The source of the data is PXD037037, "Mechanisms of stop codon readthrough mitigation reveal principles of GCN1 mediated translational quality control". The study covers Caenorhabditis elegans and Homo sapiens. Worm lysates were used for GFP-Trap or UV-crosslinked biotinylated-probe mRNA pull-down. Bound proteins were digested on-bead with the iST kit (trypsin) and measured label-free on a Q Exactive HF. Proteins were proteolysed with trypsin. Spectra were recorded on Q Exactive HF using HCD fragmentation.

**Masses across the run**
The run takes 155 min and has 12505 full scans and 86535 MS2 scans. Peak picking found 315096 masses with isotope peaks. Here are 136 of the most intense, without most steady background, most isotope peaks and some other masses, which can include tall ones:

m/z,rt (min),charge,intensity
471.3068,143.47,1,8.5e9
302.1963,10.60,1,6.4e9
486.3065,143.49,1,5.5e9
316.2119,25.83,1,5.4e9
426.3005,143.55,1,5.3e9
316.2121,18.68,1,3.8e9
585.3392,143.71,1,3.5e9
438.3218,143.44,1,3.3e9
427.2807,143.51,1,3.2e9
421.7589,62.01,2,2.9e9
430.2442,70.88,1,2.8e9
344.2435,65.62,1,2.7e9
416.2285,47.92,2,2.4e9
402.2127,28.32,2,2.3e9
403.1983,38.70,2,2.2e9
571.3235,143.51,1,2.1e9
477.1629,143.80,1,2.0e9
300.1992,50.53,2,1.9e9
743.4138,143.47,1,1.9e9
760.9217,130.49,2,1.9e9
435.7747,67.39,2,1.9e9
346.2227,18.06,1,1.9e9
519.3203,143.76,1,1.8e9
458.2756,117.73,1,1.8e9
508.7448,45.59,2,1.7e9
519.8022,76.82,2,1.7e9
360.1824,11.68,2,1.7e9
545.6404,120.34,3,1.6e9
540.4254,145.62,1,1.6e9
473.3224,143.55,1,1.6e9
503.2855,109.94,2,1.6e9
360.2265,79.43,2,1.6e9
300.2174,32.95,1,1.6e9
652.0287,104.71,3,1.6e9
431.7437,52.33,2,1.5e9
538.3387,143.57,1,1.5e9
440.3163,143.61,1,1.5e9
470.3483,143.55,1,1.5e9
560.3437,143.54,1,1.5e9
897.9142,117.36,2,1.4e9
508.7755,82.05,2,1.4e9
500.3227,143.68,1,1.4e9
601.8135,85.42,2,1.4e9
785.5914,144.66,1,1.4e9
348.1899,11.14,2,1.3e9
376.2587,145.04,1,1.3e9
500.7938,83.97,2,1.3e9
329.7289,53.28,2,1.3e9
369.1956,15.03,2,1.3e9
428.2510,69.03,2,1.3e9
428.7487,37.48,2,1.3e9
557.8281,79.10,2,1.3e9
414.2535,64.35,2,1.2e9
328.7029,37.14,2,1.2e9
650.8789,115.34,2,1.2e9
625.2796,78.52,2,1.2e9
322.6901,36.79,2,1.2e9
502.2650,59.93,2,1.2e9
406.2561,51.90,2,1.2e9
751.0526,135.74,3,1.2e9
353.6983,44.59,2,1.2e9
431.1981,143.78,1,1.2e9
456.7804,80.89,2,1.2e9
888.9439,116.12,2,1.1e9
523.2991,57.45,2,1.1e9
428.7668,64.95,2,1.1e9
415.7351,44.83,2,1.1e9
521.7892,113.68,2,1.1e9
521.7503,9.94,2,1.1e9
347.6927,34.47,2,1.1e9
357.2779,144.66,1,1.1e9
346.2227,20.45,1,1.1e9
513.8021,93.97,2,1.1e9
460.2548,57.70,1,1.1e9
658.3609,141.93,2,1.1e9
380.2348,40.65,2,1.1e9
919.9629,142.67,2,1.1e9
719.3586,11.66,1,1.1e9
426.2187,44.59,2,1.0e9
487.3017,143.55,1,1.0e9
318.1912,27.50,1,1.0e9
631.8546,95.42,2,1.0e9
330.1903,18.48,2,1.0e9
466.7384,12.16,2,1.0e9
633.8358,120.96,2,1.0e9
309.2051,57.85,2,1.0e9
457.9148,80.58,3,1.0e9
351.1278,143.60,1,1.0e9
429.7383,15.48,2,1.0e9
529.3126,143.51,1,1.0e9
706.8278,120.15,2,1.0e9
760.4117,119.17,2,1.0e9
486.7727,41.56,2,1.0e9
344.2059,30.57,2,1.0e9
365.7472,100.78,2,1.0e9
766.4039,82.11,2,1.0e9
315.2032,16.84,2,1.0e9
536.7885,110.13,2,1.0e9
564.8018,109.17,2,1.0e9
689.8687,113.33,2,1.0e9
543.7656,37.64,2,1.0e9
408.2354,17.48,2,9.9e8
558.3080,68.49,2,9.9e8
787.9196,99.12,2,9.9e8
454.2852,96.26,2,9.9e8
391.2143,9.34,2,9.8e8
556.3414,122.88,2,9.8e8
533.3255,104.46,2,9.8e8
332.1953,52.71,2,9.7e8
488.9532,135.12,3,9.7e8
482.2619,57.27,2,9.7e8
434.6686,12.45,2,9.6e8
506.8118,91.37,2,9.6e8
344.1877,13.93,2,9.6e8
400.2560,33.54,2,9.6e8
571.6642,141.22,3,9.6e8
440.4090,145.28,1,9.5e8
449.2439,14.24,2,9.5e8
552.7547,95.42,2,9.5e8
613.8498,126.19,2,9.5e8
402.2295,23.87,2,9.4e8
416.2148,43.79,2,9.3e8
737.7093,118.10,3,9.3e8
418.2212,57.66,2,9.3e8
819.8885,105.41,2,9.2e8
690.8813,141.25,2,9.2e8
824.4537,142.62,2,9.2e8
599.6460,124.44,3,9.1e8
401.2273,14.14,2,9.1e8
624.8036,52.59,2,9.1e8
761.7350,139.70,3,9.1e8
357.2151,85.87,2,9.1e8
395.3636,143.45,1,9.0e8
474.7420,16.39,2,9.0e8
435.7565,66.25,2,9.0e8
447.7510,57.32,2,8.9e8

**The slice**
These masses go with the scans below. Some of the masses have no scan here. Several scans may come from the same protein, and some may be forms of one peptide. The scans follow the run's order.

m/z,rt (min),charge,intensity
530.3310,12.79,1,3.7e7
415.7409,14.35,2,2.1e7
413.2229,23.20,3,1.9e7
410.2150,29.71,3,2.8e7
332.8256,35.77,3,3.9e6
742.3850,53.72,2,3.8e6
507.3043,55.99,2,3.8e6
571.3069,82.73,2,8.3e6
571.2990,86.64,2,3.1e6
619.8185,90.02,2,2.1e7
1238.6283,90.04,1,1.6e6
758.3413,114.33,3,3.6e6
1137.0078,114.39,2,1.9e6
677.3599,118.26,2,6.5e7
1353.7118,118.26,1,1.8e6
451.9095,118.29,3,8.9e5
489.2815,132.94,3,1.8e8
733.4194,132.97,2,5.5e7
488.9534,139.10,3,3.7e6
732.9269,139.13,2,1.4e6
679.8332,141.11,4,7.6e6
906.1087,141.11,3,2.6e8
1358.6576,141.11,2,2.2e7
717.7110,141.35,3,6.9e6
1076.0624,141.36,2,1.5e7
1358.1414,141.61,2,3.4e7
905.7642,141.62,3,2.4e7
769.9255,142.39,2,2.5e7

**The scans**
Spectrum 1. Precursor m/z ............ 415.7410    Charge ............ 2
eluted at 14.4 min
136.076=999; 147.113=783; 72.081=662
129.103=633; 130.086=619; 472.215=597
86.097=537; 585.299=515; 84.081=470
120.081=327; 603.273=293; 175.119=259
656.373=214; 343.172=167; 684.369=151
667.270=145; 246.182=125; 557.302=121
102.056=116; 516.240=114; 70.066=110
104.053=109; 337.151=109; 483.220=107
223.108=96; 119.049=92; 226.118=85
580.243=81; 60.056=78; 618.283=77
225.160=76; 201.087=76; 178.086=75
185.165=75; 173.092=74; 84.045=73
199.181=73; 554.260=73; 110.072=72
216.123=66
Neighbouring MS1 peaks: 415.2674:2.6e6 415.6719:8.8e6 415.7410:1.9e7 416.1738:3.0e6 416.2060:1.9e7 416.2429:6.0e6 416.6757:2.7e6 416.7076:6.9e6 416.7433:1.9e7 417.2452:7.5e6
Matches: not identified

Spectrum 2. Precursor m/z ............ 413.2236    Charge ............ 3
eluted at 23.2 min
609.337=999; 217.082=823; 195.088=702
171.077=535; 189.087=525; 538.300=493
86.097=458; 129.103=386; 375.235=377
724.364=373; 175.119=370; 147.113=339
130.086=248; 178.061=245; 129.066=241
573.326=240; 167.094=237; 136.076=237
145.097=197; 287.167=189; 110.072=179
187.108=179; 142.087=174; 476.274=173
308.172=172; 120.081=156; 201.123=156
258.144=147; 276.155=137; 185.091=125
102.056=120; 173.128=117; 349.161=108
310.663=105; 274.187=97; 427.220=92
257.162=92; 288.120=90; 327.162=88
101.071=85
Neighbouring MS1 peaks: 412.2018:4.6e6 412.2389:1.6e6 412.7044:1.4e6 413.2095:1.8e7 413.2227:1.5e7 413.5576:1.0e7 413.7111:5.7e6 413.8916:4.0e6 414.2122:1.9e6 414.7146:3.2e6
Matches:
#1 GHLGK(cm)NPSLEK	leaning, 70%
#2 anything else	doubtful, 30%
Source protein: Large ribosomal subunit protein uL10 (rplp-0, Q93572), if the peptide is right
Fragment assignments:
609.337=999 [unassigned]; 217.082=823 [unassigned]; 195.088=702 [b2]
171.077=535 [unassigned]; 189.087=525 [unassigned]; 538.300=493 [unassigned]
86.097=458 [immonium L/I]; 129.103=386 [y1-H2O]; 375.235=377 [unassigned]
724.364=373 [unassigned]; 175.119=370 [unassigned]; 147.113=339 [y1]
130.086=248 [y1-NH3]; 178.061=245 [unassigned]; 129.066=241 [unassigned]
573.326=240 [y5]; 167.094=237 [a2]; 136.076=237 [unassigned]
145.097=197 [unassigned]; 287.167=189 [y5++]; 110.072=179 [immonium H]
187.108=179 [unassigned]; 142.087=174 [unassigned]; 476.274=173 [y4]
308.172=172 [b3]; 120.081=156 [unassigned]; 201.123=156 [unassigned]
258.144=147 [y2-H2O]; 276.155=137 [y2]; 185.091=125 [unassigned]
102.056=120 [immonium E]; 173.128=117 [unassigned]; 349.161=108 [unassigned]
310.663=105 [unassigned]; 274.187=97 [unassigned]; 427.220=92 [int PSLE]
257.162=92 [unassigned]; 288.120=90 [unassigned]; 327.162=88 [unassigned]
101.071=85 [unassigned]

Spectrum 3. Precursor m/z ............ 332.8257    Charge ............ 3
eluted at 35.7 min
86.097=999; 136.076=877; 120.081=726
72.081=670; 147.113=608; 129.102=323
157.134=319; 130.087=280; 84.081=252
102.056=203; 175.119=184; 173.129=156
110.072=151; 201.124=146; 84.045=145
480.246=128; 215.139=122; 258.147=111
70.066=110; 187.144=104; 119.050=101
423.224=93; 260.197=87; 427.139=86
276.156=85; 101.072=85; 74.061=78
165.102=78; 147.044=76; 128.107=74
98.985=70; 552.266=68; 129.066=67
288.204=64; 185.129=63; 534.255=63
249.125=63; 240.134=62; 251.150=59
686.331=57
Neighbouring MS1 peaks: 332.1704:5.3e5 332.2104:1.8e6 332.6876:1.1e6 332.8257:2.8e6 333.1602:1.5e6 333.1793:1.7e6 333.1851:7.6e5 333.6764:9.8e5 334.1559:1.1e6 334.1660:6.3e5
Matches:
#1 YFC(cam)EHIK	fairly confident, 85%
#2 anything else	doubtful, 15%
Source protein: Puromycin-sensitive aminopeptidase (pam-1, Q4TT88)
Fragment assignments:
86.097=999 [immonium L/I]; 136.076=877 [immonium Y]; 120.081=726 [immonium F]
72.081=670 [unassigned]; 147.113=608 [y1]; 129.102=323 [y1-H2O]
157.134=319 [unassigned]; 130.087=280 [y1-NH3]; 84.081=252 [immonium K-NH3]
102.056=203 [immonium E]; 175.119=184 [unassigned]; 173.129=156 [unassigned]
110.072=151 [immonium H]; 201.124=146 [unassigned]; 84.045=145 [immonium E-H2O]
480.246=128 [unassigned]; 215.139=122 [unassigned]; 258.147=111 [unassigned]
70.066=110 [unassigned]; 187.144=104 [unassigned]; 119.050=101 [unassigned]
423.224=93 [unassigned]; 260.197=87 [y2]; 427.139=86 [int C(cam)EH]
276.156=85 [unassigned]; 101.072=85 [unassigned]; 74.061=78 [y1++]
165.102=78 [unassigned]; 147.044=76 [unassigned]; 128.107=74 [unassigned]
98.985=70 [unassigned]; 552.266=68 [unassigned]; 129.066=67 [unassigned]
288.204=64 [unassigned]; 185.129=63 [unassigned]; 534.255=63 [unassigned]
249.125=63 [unassigned]; 240.134=62 [unassigned]; 251.150=59 [int HI]
686.331=57 [y5]

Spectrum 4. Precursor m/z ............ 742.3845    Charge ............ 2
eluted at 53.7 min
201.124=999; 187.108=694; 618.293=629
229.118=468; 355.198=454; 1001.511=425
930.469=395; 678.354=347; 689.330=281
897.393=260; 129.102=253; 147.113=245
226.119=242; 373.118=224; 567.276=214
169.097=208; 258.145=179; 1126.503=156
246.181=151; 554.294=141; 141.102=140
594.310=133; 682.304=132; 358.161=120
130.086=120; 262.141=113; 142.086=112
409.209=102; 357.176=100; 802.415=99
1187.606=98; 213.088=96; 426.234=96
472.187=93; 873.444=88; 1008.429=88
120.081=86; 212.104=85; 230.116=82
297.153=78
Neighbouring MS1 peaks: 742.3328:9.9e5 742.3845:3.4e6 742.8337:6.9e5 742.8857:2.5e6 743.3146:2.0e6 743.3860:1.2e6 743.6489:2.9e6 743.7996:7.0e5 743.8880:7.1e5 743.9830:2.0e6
Matches:
#1 GAPAK(cm)AGAIAPC(cam)DVK	leaning, 75%
#2 anything else	doubtful, 25%
Source protein: Large ribosomal subunit protein uL10 (rplp-0, Q93572), if the peptide is right
Fragment assignments:
201.124=999 [unassigned]; 187.108=694 [unassigned]; 618.293=629 [y5]
229.118=468 [unassigned]; 355.198=454 [int PAK(cm)]; 1001.511=425 [y10]
930.469=395 [y9]; 678.354=347 [y13++]; 689.330=281 [y6]
897.393=260 [unassigned]; 129.102=253 [y1-H2O]; 147.113=245 [y1]
226.119=242 [b3]; 373.118=224 [int PC(cam)D]; 567.276=214 [unassigned]
169.097=208 [unassigned]; 258.145=179 [unassigned]; 1126.503=156 [unassigned]
246.181=151 [y2]; 554.294=141 [b6]; 141.102=140 [unassigned]
594.310=133 [y11++]; 682.304=132 [unassigned]; 358.161=120 [unassigned]
130.086=120 [y1-NH3]; 262.141=113 [unassigned]; 142.086=112 [unassigned]
409.209=102 [unassigned]; 357.176=100 [unassigned]; 802.415=99 [y7]
1187.606=98 [y11]; 213.088=96 [unassigned]; 426.234=96 [int APAK(cm)]
472.187=93 [int PC(cam)DV]; 873.444=88 [y8]; 1008.429=88 [unassigned]
120.081=86 [unassigned]; 212.104=85 [unassigned]; 230.116=82 [unassigned]
297.153=78 [b4]

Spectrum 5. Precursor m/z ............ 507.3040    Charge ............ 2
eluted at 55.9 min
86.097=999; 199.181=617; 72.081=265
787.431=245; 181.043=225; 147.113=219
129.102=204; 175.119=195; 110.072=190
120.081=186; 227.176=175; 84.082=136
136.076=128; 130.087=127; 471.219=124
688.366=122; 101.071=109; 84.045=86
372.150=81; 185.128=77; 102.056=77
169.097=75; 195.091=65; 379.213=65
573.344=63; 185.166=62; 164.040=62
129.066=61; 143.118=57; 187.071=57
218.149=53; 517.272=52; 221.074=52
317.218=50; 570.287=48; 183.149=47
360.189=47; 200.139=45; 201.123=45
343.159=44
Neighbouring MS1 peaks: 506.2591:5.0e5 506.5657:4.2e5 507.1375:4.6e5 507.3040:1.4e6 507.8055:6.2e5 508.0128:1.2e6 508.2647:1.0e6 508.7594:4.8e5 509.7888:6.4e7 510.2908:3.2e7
Matches:
#1 LIVDQQVAK	confident, 99%
Source protein: GBD/FH3 domain-containing protein (frl-1, A0A7R9SVK3)
Fragment assignments:
86.097=999 [immonium L/I]; 199.181=617 [a2]; 72.081=265 [immonium V]
787.431=245 [y7]; 181.043=225 [unassigned]; 147.113=219 [y1]
129.102=204 [y1-H2O]; 175.119=195 [unassigned]; 110.072=190 [unassigned]
120.081=186 [unassigned]; 227.176=175 [b2]; 84.082=136 [immonium K-NH3]
136.076=128 [unassigned]; 130.087=127 [y1-NH3]; 471.219=124 [int VDQQ]
688.366=122 [y6]; 101.071=109 [immonium Q]; 84.045=86 [immonium Q-NH3]
372.150=81 [int DQQ]; 185.128=77 [unassigned]; 102.056=77 [unassigned]
169.097=75 [unassigned]; 195.091=65 [unassigned]; 379.213=65 [unassigned]
573.344=63 [unassigned]; 185.166=62 [unassigned]; 164.040=62 [unassigned]
129.066=61 [unassigned]; 143.118=57 [unassigned]; 187.071=57 [unassigned]
218.149=53 [y2]; 517.272=52 [unassigned]; 221.074=52 [unassigned]
317.218=50 [y3]; 570.287=48 [unassigned]; 183.149=47 [unassigned]
360.189=47 [unassigned]; 200.139=45 [y2-H2O]; 201.123=45 [y2-NH3]
343.159=44 [int VDQ]

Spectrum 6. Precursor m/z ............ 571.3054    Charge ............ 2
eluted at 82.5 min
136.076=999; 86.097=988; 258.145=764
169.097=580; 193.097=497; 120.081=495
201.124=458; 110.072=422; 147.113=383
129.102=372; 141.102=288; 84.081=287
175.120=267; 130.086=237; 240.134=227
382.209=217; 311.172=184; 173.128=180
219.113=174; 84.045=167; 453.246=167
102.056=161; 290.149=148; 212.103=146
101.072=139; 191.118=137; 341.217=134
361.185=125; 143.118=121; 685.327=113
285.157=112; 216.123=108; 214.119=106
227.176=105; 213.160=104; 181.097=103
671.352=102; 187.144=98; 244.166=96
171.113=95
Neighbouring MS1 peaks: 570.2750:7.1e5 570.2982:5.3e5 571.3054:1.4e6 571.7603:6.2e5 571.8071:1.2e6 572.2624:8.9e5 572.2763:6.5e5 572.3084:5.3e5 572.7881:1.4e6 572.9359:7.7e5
Matches:
#1 FAAAAPAAAAAPAA	fairly confident, 85%
#2 anything else	doubtful, 15%
Source protein: Large ribosomal subunit protein uL10 (rplp-0, Q93572)
Fragment assignments:
136.076=999 [unassigned]; 86.097=988 [unassigned]; 258.145=764 [y3]
169.097=580 [unassigned]; 193.097=497 [unassigned]; 120.081=495 [immonium F]
201.124=458 [unassigned]; 110.072=422 [unassigned]; 147.113=383 [unassigned]
129.102=372 [unassigned]; 141.102=288 [unassigned]; 84.081=287 [unassigned]
175.120=267 [unassigned]; 130.086=237 [unassigned]; 240.134=227 [y3-H2O]
382.209=217 [unassigned]; 311.172=184 [y4-H2O]; 173.128=180 [unassigned]
219.113=174 [b2]; 84.045=167 [unassigned]; 453.246=167 [unassigned]
102.056=161 [unassigned]; 290.149=148 [b3]; 212.103=146 [unassigned]
101.072=139 [unassigned]; 191.118=137 [a2]; 341.217=134 [unassigned]
361.185=125 [b4]; 143.118=121 [unassigned]; 685.327=113 [unassigned]
285.157=112 [unassigned]; 216.123=108 [unassigned]; 214.119=106 [unassigned]
227.176=105 [unassigned]; 213.160=104 [unassigned]; 181.097=103 [unassigned]
671.352=102 [b8]; 187.144=98 [unassigned]; 244.166=96 [unassigned]
171.113=95 [unassigned]

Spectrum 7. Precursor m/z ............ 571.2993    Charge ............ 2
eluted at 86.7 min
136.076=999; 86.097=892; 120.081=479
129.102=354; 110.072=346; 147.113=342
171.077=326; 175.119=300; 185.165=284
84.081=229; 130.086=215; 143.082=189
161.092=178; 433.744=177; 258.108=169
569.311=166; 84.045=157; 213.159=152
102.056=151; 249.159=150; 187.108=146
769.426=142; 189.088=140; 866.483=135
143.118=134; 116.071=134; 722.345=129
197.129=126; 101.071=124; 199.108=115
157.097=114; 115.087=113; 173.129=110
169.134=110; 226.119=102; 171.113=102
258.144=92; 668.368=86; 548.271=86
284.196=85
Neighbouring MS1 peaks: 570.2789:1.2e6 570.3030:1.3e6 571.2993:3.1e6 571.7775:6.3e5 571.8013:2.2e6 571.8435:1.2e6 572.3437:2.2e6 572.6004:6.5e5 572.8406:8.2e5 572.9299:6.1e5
Matches:
#1 STSPTVFFQK	confident, 99%
Source protein: GBD/FH3 domain-containing protein (frl-1, A0A7R9SVK3)
Fragment assignments:
136.076=999 [unassigned]; 86.097=892 [unassigned]; 120.081=479 [immonium F]
129.102=354 [y1-H2O]; 110.072=346 [unassigned]; 147.113=342 [y1]
171.077=326 [b2-H2O]; 175.119=300 [unassigned]; 185.165=284 [unassigned]
84.081=229 [immonium K-NH3]; 130.086=215 [y1-NH3]; 143.082=189 [unassigned]
161.092=178 [a2]; 433.744=177 [y7++]; 258.108=169 [b3-H2O]
569.311=166 [y4]; 84.045=157 [immonium Q-NH3]; 213.159=152 [unassigned]
102.056=151 [unassigned]; 249.159=150 [unassigned]; 187.108=146 [unassigned]
769.426=142 [y6]; 189.088=140 [b2]; 866.483=135 [y7]
143.118=134 [unassigned]; 116.071=134 [unassigned]; 722.345=129 [unassigned]
197.129=126 [unassigned]; 101.071=124 [immonium Q]; 199.108=115 [unassigned]
157.097=114 [unassigned]; 115.087=113 [unassigned]; 173.129=110 [unassigned]
169.134=110 [unassigned]; 226.119=102 [unassigned]; 171.113=102 [unassigned]
258.144=92 [y2-NH3]; 668.368=86 [unassigned]; 548.271=86 [unassigned]
284.196=85 [unassigned]

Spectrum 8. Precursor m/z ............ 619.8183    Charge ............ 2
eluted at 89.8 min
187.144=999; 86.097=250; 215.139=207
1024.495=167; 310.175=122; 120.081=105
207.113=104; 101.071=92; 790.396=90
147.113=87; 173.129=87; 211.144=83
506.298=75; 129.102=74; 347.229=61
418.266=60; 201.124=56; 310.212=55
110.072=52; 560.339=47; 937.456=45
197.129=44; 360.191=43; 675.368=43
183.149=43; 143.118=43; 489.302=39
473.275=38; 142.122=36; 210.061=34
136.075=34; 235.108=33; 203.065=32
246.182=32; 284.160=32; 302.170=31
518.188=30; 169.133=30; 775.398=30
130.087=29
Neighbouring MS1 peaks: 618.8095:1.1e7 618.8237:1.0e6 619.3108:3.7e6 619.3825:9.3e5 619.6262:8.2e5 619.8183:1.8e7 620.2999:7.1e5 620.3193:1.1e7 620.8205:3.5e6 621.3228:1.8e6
Matches:
#1 TLSFDDAAATVK	confident, 99%
Source protein: Acyl-CoA-binding protein homolog 1 (acbp-1, O01805)
Fragment assignments:
187.144=999 [a2]; 86.097=250 [immonium L/I]; 215.139=207 [b2]
1024.495=167 [y10]; 310.175=122 [unassigned]; 120.081=105 [immonium F]
207.113=104 [int SF-CO]; 101.071=92 [unassigned]; 790.396=90 [y8]
147.113=87 [y1]; 173.129=87 [int LS-CO]; 211.144=83 [unassigned]
506.298=75 [unassigned]; 129.102=74 [y1-H2O]; 347.229=61 [y3]
418.266=60 [y4]; 201.124=56 [int LS]; 310.212=55 [unassigned]
110.072=52 [unassigned]; 560.339=47 [y6]; 937.456=45 [y9]
197.129=44 [b2-H2O]; 360.191=43 [unassigned]; 675.368=43 [y7]
183.149=43 [unassigned]; 143.118=43 [unassigned]; 489.302=39 [y5]
473.275=38 [unassigned]; 142.122=36 [unassigned]; 210.061=34 [unassigned]
136.075=34 [unassigned]; 235.108=33 [int SF]; 203.065=32 [unassigned]
246.182=32 [y2]; 284.160=32 [b3-H2O]; 302.170=31 [b3]
518.188=30 [unassigned]; 169.133=30 [unassigned]; 775.398=30 [unassigned]
130.087=29 [y1-NH3]

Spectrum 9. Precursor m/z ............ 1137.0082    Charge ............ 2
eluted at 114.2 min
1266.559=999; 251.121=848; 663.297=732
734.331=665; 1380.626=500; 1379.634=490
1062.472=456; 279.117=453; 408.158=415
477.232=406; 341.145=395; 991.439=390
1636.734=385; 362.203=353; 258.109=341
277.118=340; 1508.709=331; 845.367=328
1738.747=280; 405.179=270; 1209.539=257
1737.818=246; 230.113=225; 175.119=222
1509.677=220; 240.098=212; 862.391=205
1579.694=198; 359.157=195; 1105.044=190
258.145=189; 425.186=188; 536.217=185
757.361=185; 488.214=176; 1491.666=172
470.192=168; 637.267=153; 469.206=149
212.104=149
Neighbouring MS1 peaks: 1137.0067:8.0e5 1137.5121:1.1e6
Matches:
#1 MFEQTGAELGFAEQAGEDSQK	confident, 99%
Source protein: Puromycin-sensitive aminopeptidase (pam-1, Q4TT88)
Fragment assignments:
1266.559=999 [y12]; 251.121=848 [a2]; 663.297=732 [y6]
734.331=665 [y7]; 1380.626=500 [y13 M+1]; 1379.634=490 [y13]
1062.472=456 [y10]; 279.117=453 [b2]; 408.158=415 [b3]
477.232=406 [y4]; 341.145=395 [int EQT-H2O]; 991.439=390 [y9]
1636.734=385 [y16]; 362.203=353 [y3]; 258.109=341 [int EQ]
277.118=340 [int FE]; 1508.709=331 [y14]; 845.367=328 [y8-NH3]
1738.747=280 [unassigned]; 405.179=270 [int FEQ]; 1209.539=257 [y11]
1737.818=246 [y17]; 230.113=225 [int QT]; 175.119=222 [unassigned]
1509.677=220 [unassigned]; 240.098=212 [int EQ-H2O]; 862.391=205 [y8]
1579.694=198 [unassigned]; 359.157=195 [int EQT]; 1105.044=190 [unassigned]
258.145=189 [y2-NH3]; 425.186=188 [unassigned]; 536.217=185 [b4]
757.361=185 [unassigned]; 488.214=176 [unassigned]; 1491.666=172 [y14-NH3]
470.192=168 [unassigned]; 637.267=153 [b5]; 469.206=149 [unassigned]
212.104=149 [int QT-H2O]

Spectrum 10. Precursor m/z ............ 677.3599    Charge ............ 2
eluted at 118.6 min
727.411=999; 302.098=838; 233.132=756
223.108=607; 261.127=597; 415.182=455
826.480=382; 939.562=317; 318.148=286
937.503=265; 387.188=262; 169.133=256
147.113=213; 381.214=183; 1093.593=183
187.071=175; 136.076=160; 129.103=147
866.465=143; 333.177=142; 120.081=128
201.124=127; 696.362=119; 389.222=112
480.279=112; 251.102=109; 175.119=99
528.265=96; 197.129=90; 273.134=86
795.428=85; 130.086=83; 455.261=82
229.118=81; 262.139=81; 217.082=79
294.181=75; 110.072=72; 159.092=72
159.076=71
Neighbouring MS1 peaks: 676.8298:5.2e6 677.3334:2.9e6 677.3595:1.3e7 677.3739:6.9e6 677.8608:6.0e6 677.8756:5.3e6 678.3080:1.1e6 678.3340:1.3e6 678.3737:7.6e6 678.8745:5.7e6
Matches:
#1 M(ox)LGVAAVTDVSFK	confident, 99%
Source protein: Large ribosomal subunit protein uL10 (rplp-0, Q93572)
Fragment assignments:
727.411=999 [unassigned]; 302.098=838 [unassigned]; 233.132=756 [a2]
223.108=607 [unassigned]; 261.127=597 [b2]; 415.182=455 [unassigned]
826.480=382 [unassigned]; 939.562=317 [unassigned]; 318.148=286 [b3]
937.503=265 [y9]; 387.188=262 [int AVTD]; 169.133=256 [unassigned]
147.113=213 [y1]; 381.214=183 [y3]; 1093.593=183 [y11]
187.071=175 [unassigned]; 136.076=160 [unassigned]; 129.103=147 [y1-H2O]
866.465=143 [y8]; 333.177=142 [unassigned]; 120.081=128 [immonium F]
201.124=127 [unassigned]; 696.362=119 [y6]; 389.222=112 [unassigned]
480.279=112 [y4]; 251.102=109 [unassigned]; 175.119=99 [unassigned]
528.265=96 [unassigned]; 197.129=90 [b2-CH4SO]; 273.134=86 [unassigned]
795.428=85 [y7]; 130.086=83 [y1-NH3]; 455.261=82 [unassigned]
229.118=81 [unassigned]; 262.139=81 [unassigned]; 217.082=79 [unassigned]
294.181=75 [y2]; 110.072=72 [unassigned]; 159.092=72 [unassigned]
159.076=71 [unassigned]

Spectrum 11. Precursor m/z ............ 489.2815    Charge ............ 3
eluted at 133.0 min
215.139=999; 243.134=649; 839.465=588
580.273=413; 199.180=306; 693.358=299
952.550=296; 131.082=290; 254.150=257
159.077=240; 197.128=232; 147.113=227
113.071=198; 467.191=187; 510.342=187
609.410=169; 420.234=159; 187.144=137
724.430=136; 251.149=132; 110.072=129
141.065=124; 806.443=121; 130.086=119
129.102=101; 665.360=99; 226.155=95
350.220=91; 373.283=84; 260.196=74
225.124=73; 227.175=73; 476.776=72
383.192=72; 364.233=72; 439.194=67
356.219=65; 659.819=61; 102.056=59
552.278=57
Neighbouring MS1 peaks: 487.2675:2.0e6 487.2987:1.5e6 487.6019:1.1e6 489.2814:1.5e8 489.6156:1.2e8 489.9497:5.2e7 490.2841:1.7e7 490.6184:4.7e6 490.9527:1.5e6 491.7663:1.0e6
Matches:
#1 GTIEILN(deam)DVHLIK	confident, 99%
Source protein: Large ribosomal subunit protein uL10 (rplp-0, Q93572)
Fragment assignments:
215.139=999 [int TI]; 243.134=649 [int IE]; 839.465=588 [y7]
580.273=413 [unassigned]; 199.180=306 [int IL-CO]; 693.358=299 [unassigned]
952.550=296 [y8]; 131.082=290 [a2]; 254.150=257 [b3-H2O]
159.077=240 [b2]; 197.128=232 [int TI-H2O]; 147.113=227 [y1]
113.071=198 [unassigned]; 467.191=187 [int N(deam)DVH]; 510.342=187 [y4]
609.410=169 [y5]; 420.234=159 [y7++]; 187.144=137 [y3++]
724.430=136 [y6]; 251.149=132 [int HL]; 110.072=129 [immonium H]
141.065=124 [b2-H2O]; 806.443=121 [unassigned]; 130.086=119 [y1-NH3]
129.102=101 [y1-H2O]; 665.360=99 [unassigned]; 226.155=95 [unassigned]
350.220=91 [int VHL]; 373.283=84 [y3]; 260.196=74 [y2]
225.124=73 [int IE-H2O]; 227.175=73 [int IL]; 476.776=72 [y8++]
383.192=72 [b4-H2O]; 364.233=72 [int HLI]; 439.194=67 [unassigned]
356.219=65 [int IEI]; 659.819=61 [unassigned]; 102.056=59 [immonium E]
552.278=57 [unassigned]

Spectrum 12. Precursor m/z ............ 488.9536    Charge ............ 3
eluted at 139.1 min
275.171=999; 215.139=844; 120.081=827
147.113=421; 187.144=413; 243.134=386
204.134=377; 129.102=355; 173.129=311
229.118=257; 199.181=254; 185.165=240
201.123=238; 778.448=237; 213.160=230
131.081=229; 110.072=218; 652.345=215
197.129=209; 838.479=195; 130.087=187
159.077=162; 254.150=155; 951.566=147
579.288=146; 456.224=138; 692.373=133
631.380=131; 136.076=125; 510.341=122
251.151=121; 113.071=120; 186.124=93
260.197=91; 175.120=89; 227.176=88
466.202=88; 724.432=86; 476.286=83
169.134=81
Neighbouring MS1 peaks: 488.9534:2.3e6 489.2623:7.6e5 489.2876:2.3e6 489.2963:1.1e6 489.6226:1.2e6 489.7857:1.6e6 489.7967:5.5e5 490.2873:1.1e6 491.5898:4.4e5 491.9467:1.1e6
Compared with scan 11, this peptide measures about 0.98 Da lighter. Recurring here: scan 11's b2, y1, y2, y3++, y4 and y6. Shifted by that mass, divided by the ion's charge: that scan's y7 to 838.479, y8 to 951.566, y8++ to 476.286.
Matches:
#1 GTIEILNDVHLIK	confident, 99%
Source protein: Large ribosomal subunit protein uL10 (rplp-0, Q93572)
Fragment assignments:
275.171=999 [unassigned]; 215.139=844 [unassigned]; 120.081=827 [unassigned]
147.113=421 [y1]; 187.144=413 [y3++]; 243.134=386 [unassigned]
204.134=377 [unassigned]; 129.102=355 [y1-H2O]; 173.129=311 [unassigned]
229.118=257 [unassigned]; 199.181=254 [unassigned]; 185.165=240 [unassigned]
201.123=238 [unassigned]; 778.448=237 [unassigned]; 213.160=230 [unassigned]
131.081=229 [a2]; 110.072=218 [immonium H]; 652.345=215 [unassigned]
197.129=209 [unassigned]; 838.479=195 [y7]; 130.087=187 [y1-NH3]
159.077=162 [b2]; 254.150=155 [b3-H2O]; 951.566=147 [y8]
579.288=146 [unassigned]; 456.224=138 [unassigned]; 692.373=133 [unassigned]
631.380=131 [unassigned]; 136.076=125 [unassigned]; 510.341=122 [y4]
251.151=121 [unassigned]; 113.071=120 [unassigned]; 186.124=93 [unassigned]
260.197=91 [y2]; 175.120=89 [unassigned]; 227.176=88 [unassigned]
466.202=88 [int NDVH]; 724.432=86 [y6]; 476.286=83 [y8++]
169.134=81 [unassigned]

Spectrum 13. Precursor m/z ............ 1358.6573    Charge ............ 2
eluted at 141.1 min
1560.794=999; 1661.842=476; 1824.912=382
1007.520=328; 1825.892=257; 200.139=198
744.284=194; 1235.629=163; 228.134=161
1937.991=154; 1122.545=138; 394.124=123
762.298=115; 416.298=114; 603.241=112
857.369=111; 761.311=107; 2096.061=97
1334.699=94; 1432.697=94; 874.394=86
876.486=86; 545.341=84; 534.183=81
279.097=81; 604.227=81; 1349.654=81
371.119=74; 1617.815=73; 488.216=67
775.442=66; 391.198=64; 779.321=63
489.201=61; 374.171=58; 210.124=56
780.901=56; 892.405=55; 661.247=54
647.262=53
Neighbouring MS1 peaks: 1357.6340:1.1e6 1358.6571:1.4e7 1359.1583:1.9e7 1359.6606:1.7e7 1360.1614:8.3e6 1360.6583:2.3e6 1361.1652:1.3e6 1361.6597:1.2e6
Matches:
#1 QVYDDGTLYTPEVLDMTTEELRK	confident, 99%
Source protein: Large ribosomal subunit protein uL10 (rplp-0, Q93572)
Fragment assignments:
1560.794=999 [y13]; 1661.842=476 [y14]; 1824.912=382 [y15]
1007.520=328 [y8]; 1825.892=257 [unassigned]; 200.139=198 [a2]
744.284=194 [unassigned]; 1235.629=163 [y10]; 228.134=161 [b2]
1937.991=154 [y16]; 1122.545=138 [y9]; 394.124=123 [int YDD]
762.298=115 [b7-NH3]; 416.298=114 [y3]; 603.241=112 [b5-H2O]
857.369=111 [unassigned]; 761.311=107 [b7-H2O]; 2096.061=97 [y18]
1334.699=94 [y11]; 1432.697=94 [unassigned]; 874.394=86 [b8-H2O]
876.486=86 [y7]; 545.341=84 [y4]; 534.183=81 [unassigned]
279.097=81 [int YD]; 604.227=81 [b5-NH3]; 1349.654=81 [parent-H2O++]
371.119=74 [unassigned]; 1617.815=73 [unassigned]; 488.216=67 [b4-H2O]
775.442=66 [unassigned]; 391.198=64 [b3]; 779.321=63 [b7]
489.201=61 [b4-NH3]; 374.171=58 [b3-NH3]; 210.124=56 [b2-H2O]
780.901=56 [y13++]; 892.405=55 [b8]; 661.247=54 [b6-NH3]
647.262=53 [unassigned]

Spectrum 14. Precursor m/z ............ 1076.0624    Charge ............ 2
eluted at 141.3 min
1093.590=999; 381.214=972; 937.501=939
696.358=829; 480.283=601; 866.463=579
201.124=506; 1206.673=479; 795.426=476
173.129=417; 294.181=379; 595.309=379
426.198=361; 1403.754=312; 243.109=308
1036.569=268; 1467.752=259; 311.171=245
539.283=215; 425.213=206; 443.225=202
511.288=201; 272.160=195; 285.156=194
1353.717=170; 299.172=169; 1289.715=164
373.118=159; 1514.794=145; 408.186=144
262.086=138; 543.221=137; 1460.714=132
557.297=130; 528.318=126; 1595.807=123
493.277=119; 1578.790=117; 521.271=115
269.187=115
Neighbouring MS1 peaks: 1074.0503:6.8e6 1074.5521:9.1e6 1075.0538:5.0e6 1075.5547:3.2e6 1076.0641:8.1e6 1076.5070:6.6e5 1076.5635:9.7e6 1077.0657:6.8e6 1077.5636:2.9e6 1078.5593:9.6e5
Relative to scan 10, this peptide measures about 797.40 Da heavier. Shared peaks include that scan's y2, y3, y4, y6, y7, y8, y9 and y11.
Matches:
#1 SLANGLQNM(ox)LGVAAVTDVSFK	confident, 99%
Source protein: Large ribosomal subunit protein uL10 (rplp-0, Q93572)
Fragment assignments:
1093.590=999 [y11]; 381.214=972 [y3]; 937.501=939 [y9]
696.358=829 [y6]; 480.283=601 [y4]; 866.463=579 [y8]
201.124=506 [b2]; 1206.673=479 [y12]; 795.426=476 [y7]
173.129=417 [a2]; 294.181=379 [y2]; 595.309=379 [y5]
426.198=361 [b5-NH3]; 1403.754=312 [y14-CH4SO]; 243.109=308 [int QN]
1036.569=268 [y10]; 1467.752=259 [y14]; 311.171=245 [unassigned]
539.283=215 [b6-NH3]; 425.213=206 [b5-H2O]; 443.225=202 [b5]
511.288=201 [unassigned]; 272.160=195 [b3]; 285.156=194 [int NGL]
1353.717=170 [y13]; 299.172=169 [int LAN]; 1289.715=164 [y13-CH4SO]
373.118=159 [unassigned]; 1514.794=145 [unassigned]; 408.186=144 [unassigned]
262.086=138 [int NM(ox)]; 543.221=137 [unassigned]; 1460.714=132 [unassigned]
557.297=130 [unassigned]; 528.318=126 [unassigned]; 1595.807=123 [y15]
493.277=119 [unassigned]; 1578.790=117 [y15-NH3]; 521.271=115 [unassigned]
269.187=115 [unassigned]

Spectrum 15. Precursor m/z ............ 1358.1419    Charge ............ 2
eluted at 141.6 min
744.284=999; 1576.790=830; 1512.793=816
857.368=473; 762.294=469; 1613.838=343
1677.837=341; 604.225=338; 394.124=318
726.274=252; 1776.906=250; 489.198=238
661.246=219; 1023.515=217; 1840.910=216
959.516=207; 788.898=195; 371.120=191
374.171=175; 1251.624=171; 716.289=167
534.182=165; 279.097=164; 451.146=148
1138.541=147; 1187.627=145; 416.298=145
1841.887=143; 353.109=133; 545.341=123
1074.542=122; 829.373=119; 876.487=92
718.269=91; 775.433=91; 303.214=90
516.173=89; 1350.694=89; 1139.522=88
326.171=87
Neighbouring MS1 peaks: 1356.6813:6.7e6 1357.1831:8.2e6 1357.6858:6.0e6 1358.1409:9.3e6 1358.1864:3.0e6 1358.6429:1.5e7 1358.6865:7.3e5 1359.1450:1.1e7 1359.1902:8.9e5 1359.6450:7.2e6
Matches:
#1 (pyro)-QVYDDGTLYTPEVLDM(ox)TTEELRK	confident, 99%
Source protein: Large ribosomal subunit protein uL10 (rplp-0, Q93572)
Fragment assignments:
744.284=999 [b7-H2O]; 1576.790=830 [y13]; 1512.793=816 [y13-CH4SO]
857.368=473 [b8-H2O]; 762.294=469 [b7]; 1613.838=343 [y14-CH4SO]
1677.837=341 [y14]; 604.225=338 [b5]; 394.124=318 [int YDD]
726.274=252 [unassigned]; 1776.906=250 [y15-CH4SO]; 489.198=238 [b4]
661.246=219 [b6]; 1023.515=217 [y8]; 1840.910=216 [y15]
959.516=207 [y8-CH4SO]; 788.898=195 [y13++]; 371.120=191 [unassigned]
374.171=175 [b3]; 1251.624=171 [y10]; 716.289=167 [unassigned]
534.182=165 [unassigned]; 279.097=164 [int YD]; 451.146=148 [int YDDG]
1138.541=147 [y9]; 1187.627=145 [y10-CH4SO]; 416.298=145 [y3]
1841.887=143 [unassigned]; 353.109=133 [unassigned]; 545.341=123 [y4]
1074.542=122 [y9-CH4SO]; 829.373=119 [unassigned]; 876.487=92 [unassigned]
718.269=91 [unassigned]; 775.433=91 [y6]; 303.214=90 [y2]
516.173=89 [unassigned]; 1350.694=89 [y11]; 1139.522=88 [unassigned]
326.171=87 [int PEV]

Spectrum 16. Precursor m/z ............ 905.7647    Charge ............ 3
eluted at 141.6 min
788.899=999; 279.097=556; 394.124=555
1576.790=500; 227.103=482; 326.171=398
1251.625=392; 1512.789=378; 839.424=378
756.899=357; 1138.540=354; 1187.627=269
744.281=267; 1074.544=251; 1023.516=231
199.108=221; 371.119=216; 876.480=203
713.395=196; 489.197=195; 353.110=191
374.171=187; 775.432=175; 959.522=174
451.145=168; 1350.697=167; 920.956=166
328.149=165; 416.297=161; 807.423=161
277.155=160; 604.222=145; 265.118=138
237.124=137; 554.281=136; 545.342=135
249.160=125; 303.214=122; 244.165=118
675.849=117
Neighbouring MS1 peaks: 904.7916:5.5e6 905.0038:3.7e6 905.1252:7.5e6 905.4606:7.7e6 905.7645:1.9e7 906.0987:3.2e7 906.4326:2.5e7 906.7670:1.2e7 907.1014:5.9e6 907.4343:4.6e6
The same neutral mass as scan 15, at another charge and at about the same time. Recurring here: that scan's y4, y6, y8, y9, y10, y11, y13 and y13++.
Matches:
#1 (pyro)-QVYDDGTLYTPEVLDM(ox)TTEELRK	confident, 99%
Source protein: Large ribosomal subunit protein uL10 (rplp-0, Q93572)
Fragment assignments:
788.899=999 [y13++]; 279.097=556 [int YD]; 394.124=555 [int YDD]
1576.790=500 [y13]; 227.103=482 [int PE]; 326.171=398 [int PEV]
1251.625=392 [y10]; 1512.789=378 [y13-CH4SO]; 839.424=378 [y14++]
756.899=357 [y13-CH4SO++]; 1138.540=354 [y9]; 1187.627=269 [y10-CH4SO]
744.281=267 [b7-H2O]; 1074.544=251 [y9-CH4SO]; 1023.516=231 [y8]
199.108=221 [int TP]; 371.119=216 [unassigned]; 876.480=203 [y7]
713.395=196 [unassigned]; 489.197=195 [b4]; 353.110=191 [unassigned]
374.171=187 [b3]; 775.432=175 [y6]; 959.522=174 [y8-CH4SO]
451.145=168 [int YDDG]; 1350.697=167 [y11]; 920.956=166 [y15++]
328.149=165 [int TPE]; 416.297=161 [y3]; 807.423=161 [y14-CH4SO++]
277.155=160 [int LY]; 604.222=145 [b5]; 265.118=138 [int YT]
237.124=137 [int YT-CO]; 554.281=136 [int PEVLD]; 545.342=135 [y4]
249.160=125 [int LY-CO]; 303.214=122 [y2]; 244.165=118 [unassigned]
675.849=117 [y11++]

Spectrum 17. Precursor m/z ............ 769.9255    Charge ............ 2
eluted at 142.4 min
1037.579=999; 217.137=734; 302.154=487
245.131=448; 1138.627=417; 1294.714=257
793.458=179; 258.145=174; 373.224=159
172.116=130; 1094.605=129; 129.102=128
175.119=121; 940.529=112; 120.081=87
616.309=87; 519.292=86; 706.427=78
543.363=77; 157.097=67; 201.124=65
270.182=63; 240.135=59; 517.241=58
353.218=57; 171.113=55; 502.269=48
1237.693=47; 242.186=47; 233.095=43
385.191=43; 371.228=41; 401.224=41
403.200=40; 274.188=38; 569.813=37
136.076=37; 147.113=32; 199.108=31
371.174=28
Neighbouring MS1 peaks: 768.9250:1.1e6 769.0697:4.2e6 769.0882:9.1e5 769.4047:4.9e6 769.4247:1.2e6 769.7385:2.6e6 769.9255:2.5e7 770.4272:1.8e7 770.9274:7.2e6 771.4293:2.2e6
Matches:
#1 MLGVTPFSYGLVVR	confident, 99%
Source protein: Large ribosomal subunit protein uL10 (rplp-0, Q93572)
Fragment assignments:
1037.579=999 [y9]; 217.137=734 [a2]; 302.154=487 [b3]
245.131=448 [b2]; 1138.627=417 [y10]; 1294.714=257 [y12]
793.458=179 [y7]; 258.145=174 [int GVT]; 373.224=159 [unassigned]
172.116=130 [unassigned]; 1094.605=129 [unassigned]; 129.102=128 [int GV-CO]
175.119=121 [y1]; 940.529=112 [y8]; 120.081=87 [immonium F]
616.309=87 [unassigned]; 519.292=86 [y9++]; 706.427=78 [y6]
543.363=77 [y5]; 157.097=67 [int GV]; 201.124=65 [int VT]
270.182=63 [int LGV]; 240.135=59 [int GVT-H2O]; 517.241=58 [unassigned]
353.218=57 [unassigned]; 171.113=55 [int LG]; 502.269=48 [b5]
1237.693=47 [y11]; 242.186=47 [unassigned]; 233.095=43 [unassigned]
385.191=43 [unassigned]; 371.228=41 [int LGVT]; 401.224=41 [b4]
403.200=40 [unassigned]; 274.188=38 [y2]; 569.813=37 [y10++]
136.076=37 [immonium Y]; 147.113=32 [unassigned]; 199.108=31 [int TP]
371.174=28 [unassigned]

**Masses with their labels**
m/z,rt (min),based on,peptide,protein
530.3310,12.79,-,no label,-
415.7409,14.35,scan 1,no label,-
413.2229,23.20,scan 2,GHLGK(cm)NPSLEK (uncertain),"rplp-0, if the peptide is right"
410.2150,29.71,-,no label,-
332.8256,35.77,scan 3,YFC(cam)EHIK,pam-1
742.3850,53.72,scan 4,GAPAK(cm)AGAIAPC(cam)DVK (uncertain),"rplp-0, if the peptide is right"
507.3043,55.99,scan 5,LIVDQQVAK,frl-1
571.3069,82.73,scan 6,FAAAAPAAAAAPAA,rplp-0
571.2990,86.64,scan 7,STSPTVFFQK,frl-1
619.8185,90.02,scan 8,TLSFDDAAATVK,acbp-1
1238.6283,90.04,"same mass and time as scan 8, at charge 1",TLSFDDAAATVK,acbp-1
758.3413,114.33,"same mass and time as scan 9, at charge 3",MFEQTGAELGFAEQAGEDSQK,pam-1
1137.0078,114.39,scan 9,MFEQTGAELGFAEQAGEDSQK,pam-1
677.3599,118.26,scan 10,M(ox)LGVAAVTDVSFK,rplp-0
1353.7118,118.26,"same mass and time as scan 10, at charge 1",M(ox)LGVAAVTDVSFK,rplp-0
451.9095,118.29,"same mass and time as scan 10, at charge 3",M(ox)LGVAAVTDVSFK,rplp-0
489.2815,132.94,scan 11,GTIEILN(deam)DVHLIK,rplp-0
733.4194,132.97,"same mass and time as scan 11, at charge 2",GTIEILN(deam)DVHLIK,rplp-0
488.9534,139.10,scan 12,GTIEILNDVHLIK,rplp-0
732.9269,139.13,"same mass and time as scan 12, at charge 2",GTIEILNDVHLIK,rplp-0
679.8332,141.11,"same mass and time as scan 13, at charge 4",QVYDDGTLYTPEVLDMTTEELRK,rplp-0
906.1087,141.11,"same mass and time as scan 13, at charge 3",QVYDDGTLYTPEVLDMTTEELRK,rplp-0
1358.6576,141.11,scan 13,QVYDDGTLYTPEVLDMTTEELRK,rplp-0
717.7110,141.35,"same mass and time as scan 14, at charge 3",SLANGLQNM(ox)LGVAAVTDVSFK,rplp-0
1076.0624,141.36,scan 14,SLANGLQNM(ox)LGVAAVTDVSFK,rplp-0
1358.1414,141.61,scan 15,(pyro)-QVYDDGTLYTPEVLDM(ox)TTEELRK,rplp-0
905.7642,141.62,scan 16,(pyro)-QVYDDGTLYTPEVLDM(ox)TTEELRK,rplp-0
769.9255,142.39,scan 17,MLGVTPFSYGLVVR,rplp-0

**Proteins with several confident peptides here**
- Scans 3 and 9: 2 peptides of Puromycin-sensitive aminopeptidase (pam-1, Q4TT88). These scans cover residues 708-728 and 856-862 of its 948 residues.
- Scans 5 and 7: 2 peptides of GBD/FH3 domain-containing protein (frl-1, A0A7R9SVK3). These scans cover residues 134-142 and 1061-1070 of its 1200 residues.
- Scans 6, 10, 11, 12, 13, 14, 15, 16 and 17: 6 peptides of Large ribosomal subunit protein uL10 (rplp-0, Q93572). These scans cover residues 150-162, 177-213, 240-260 and 275-288 of its 312 residues. Scans 2 and 4 may belong here too.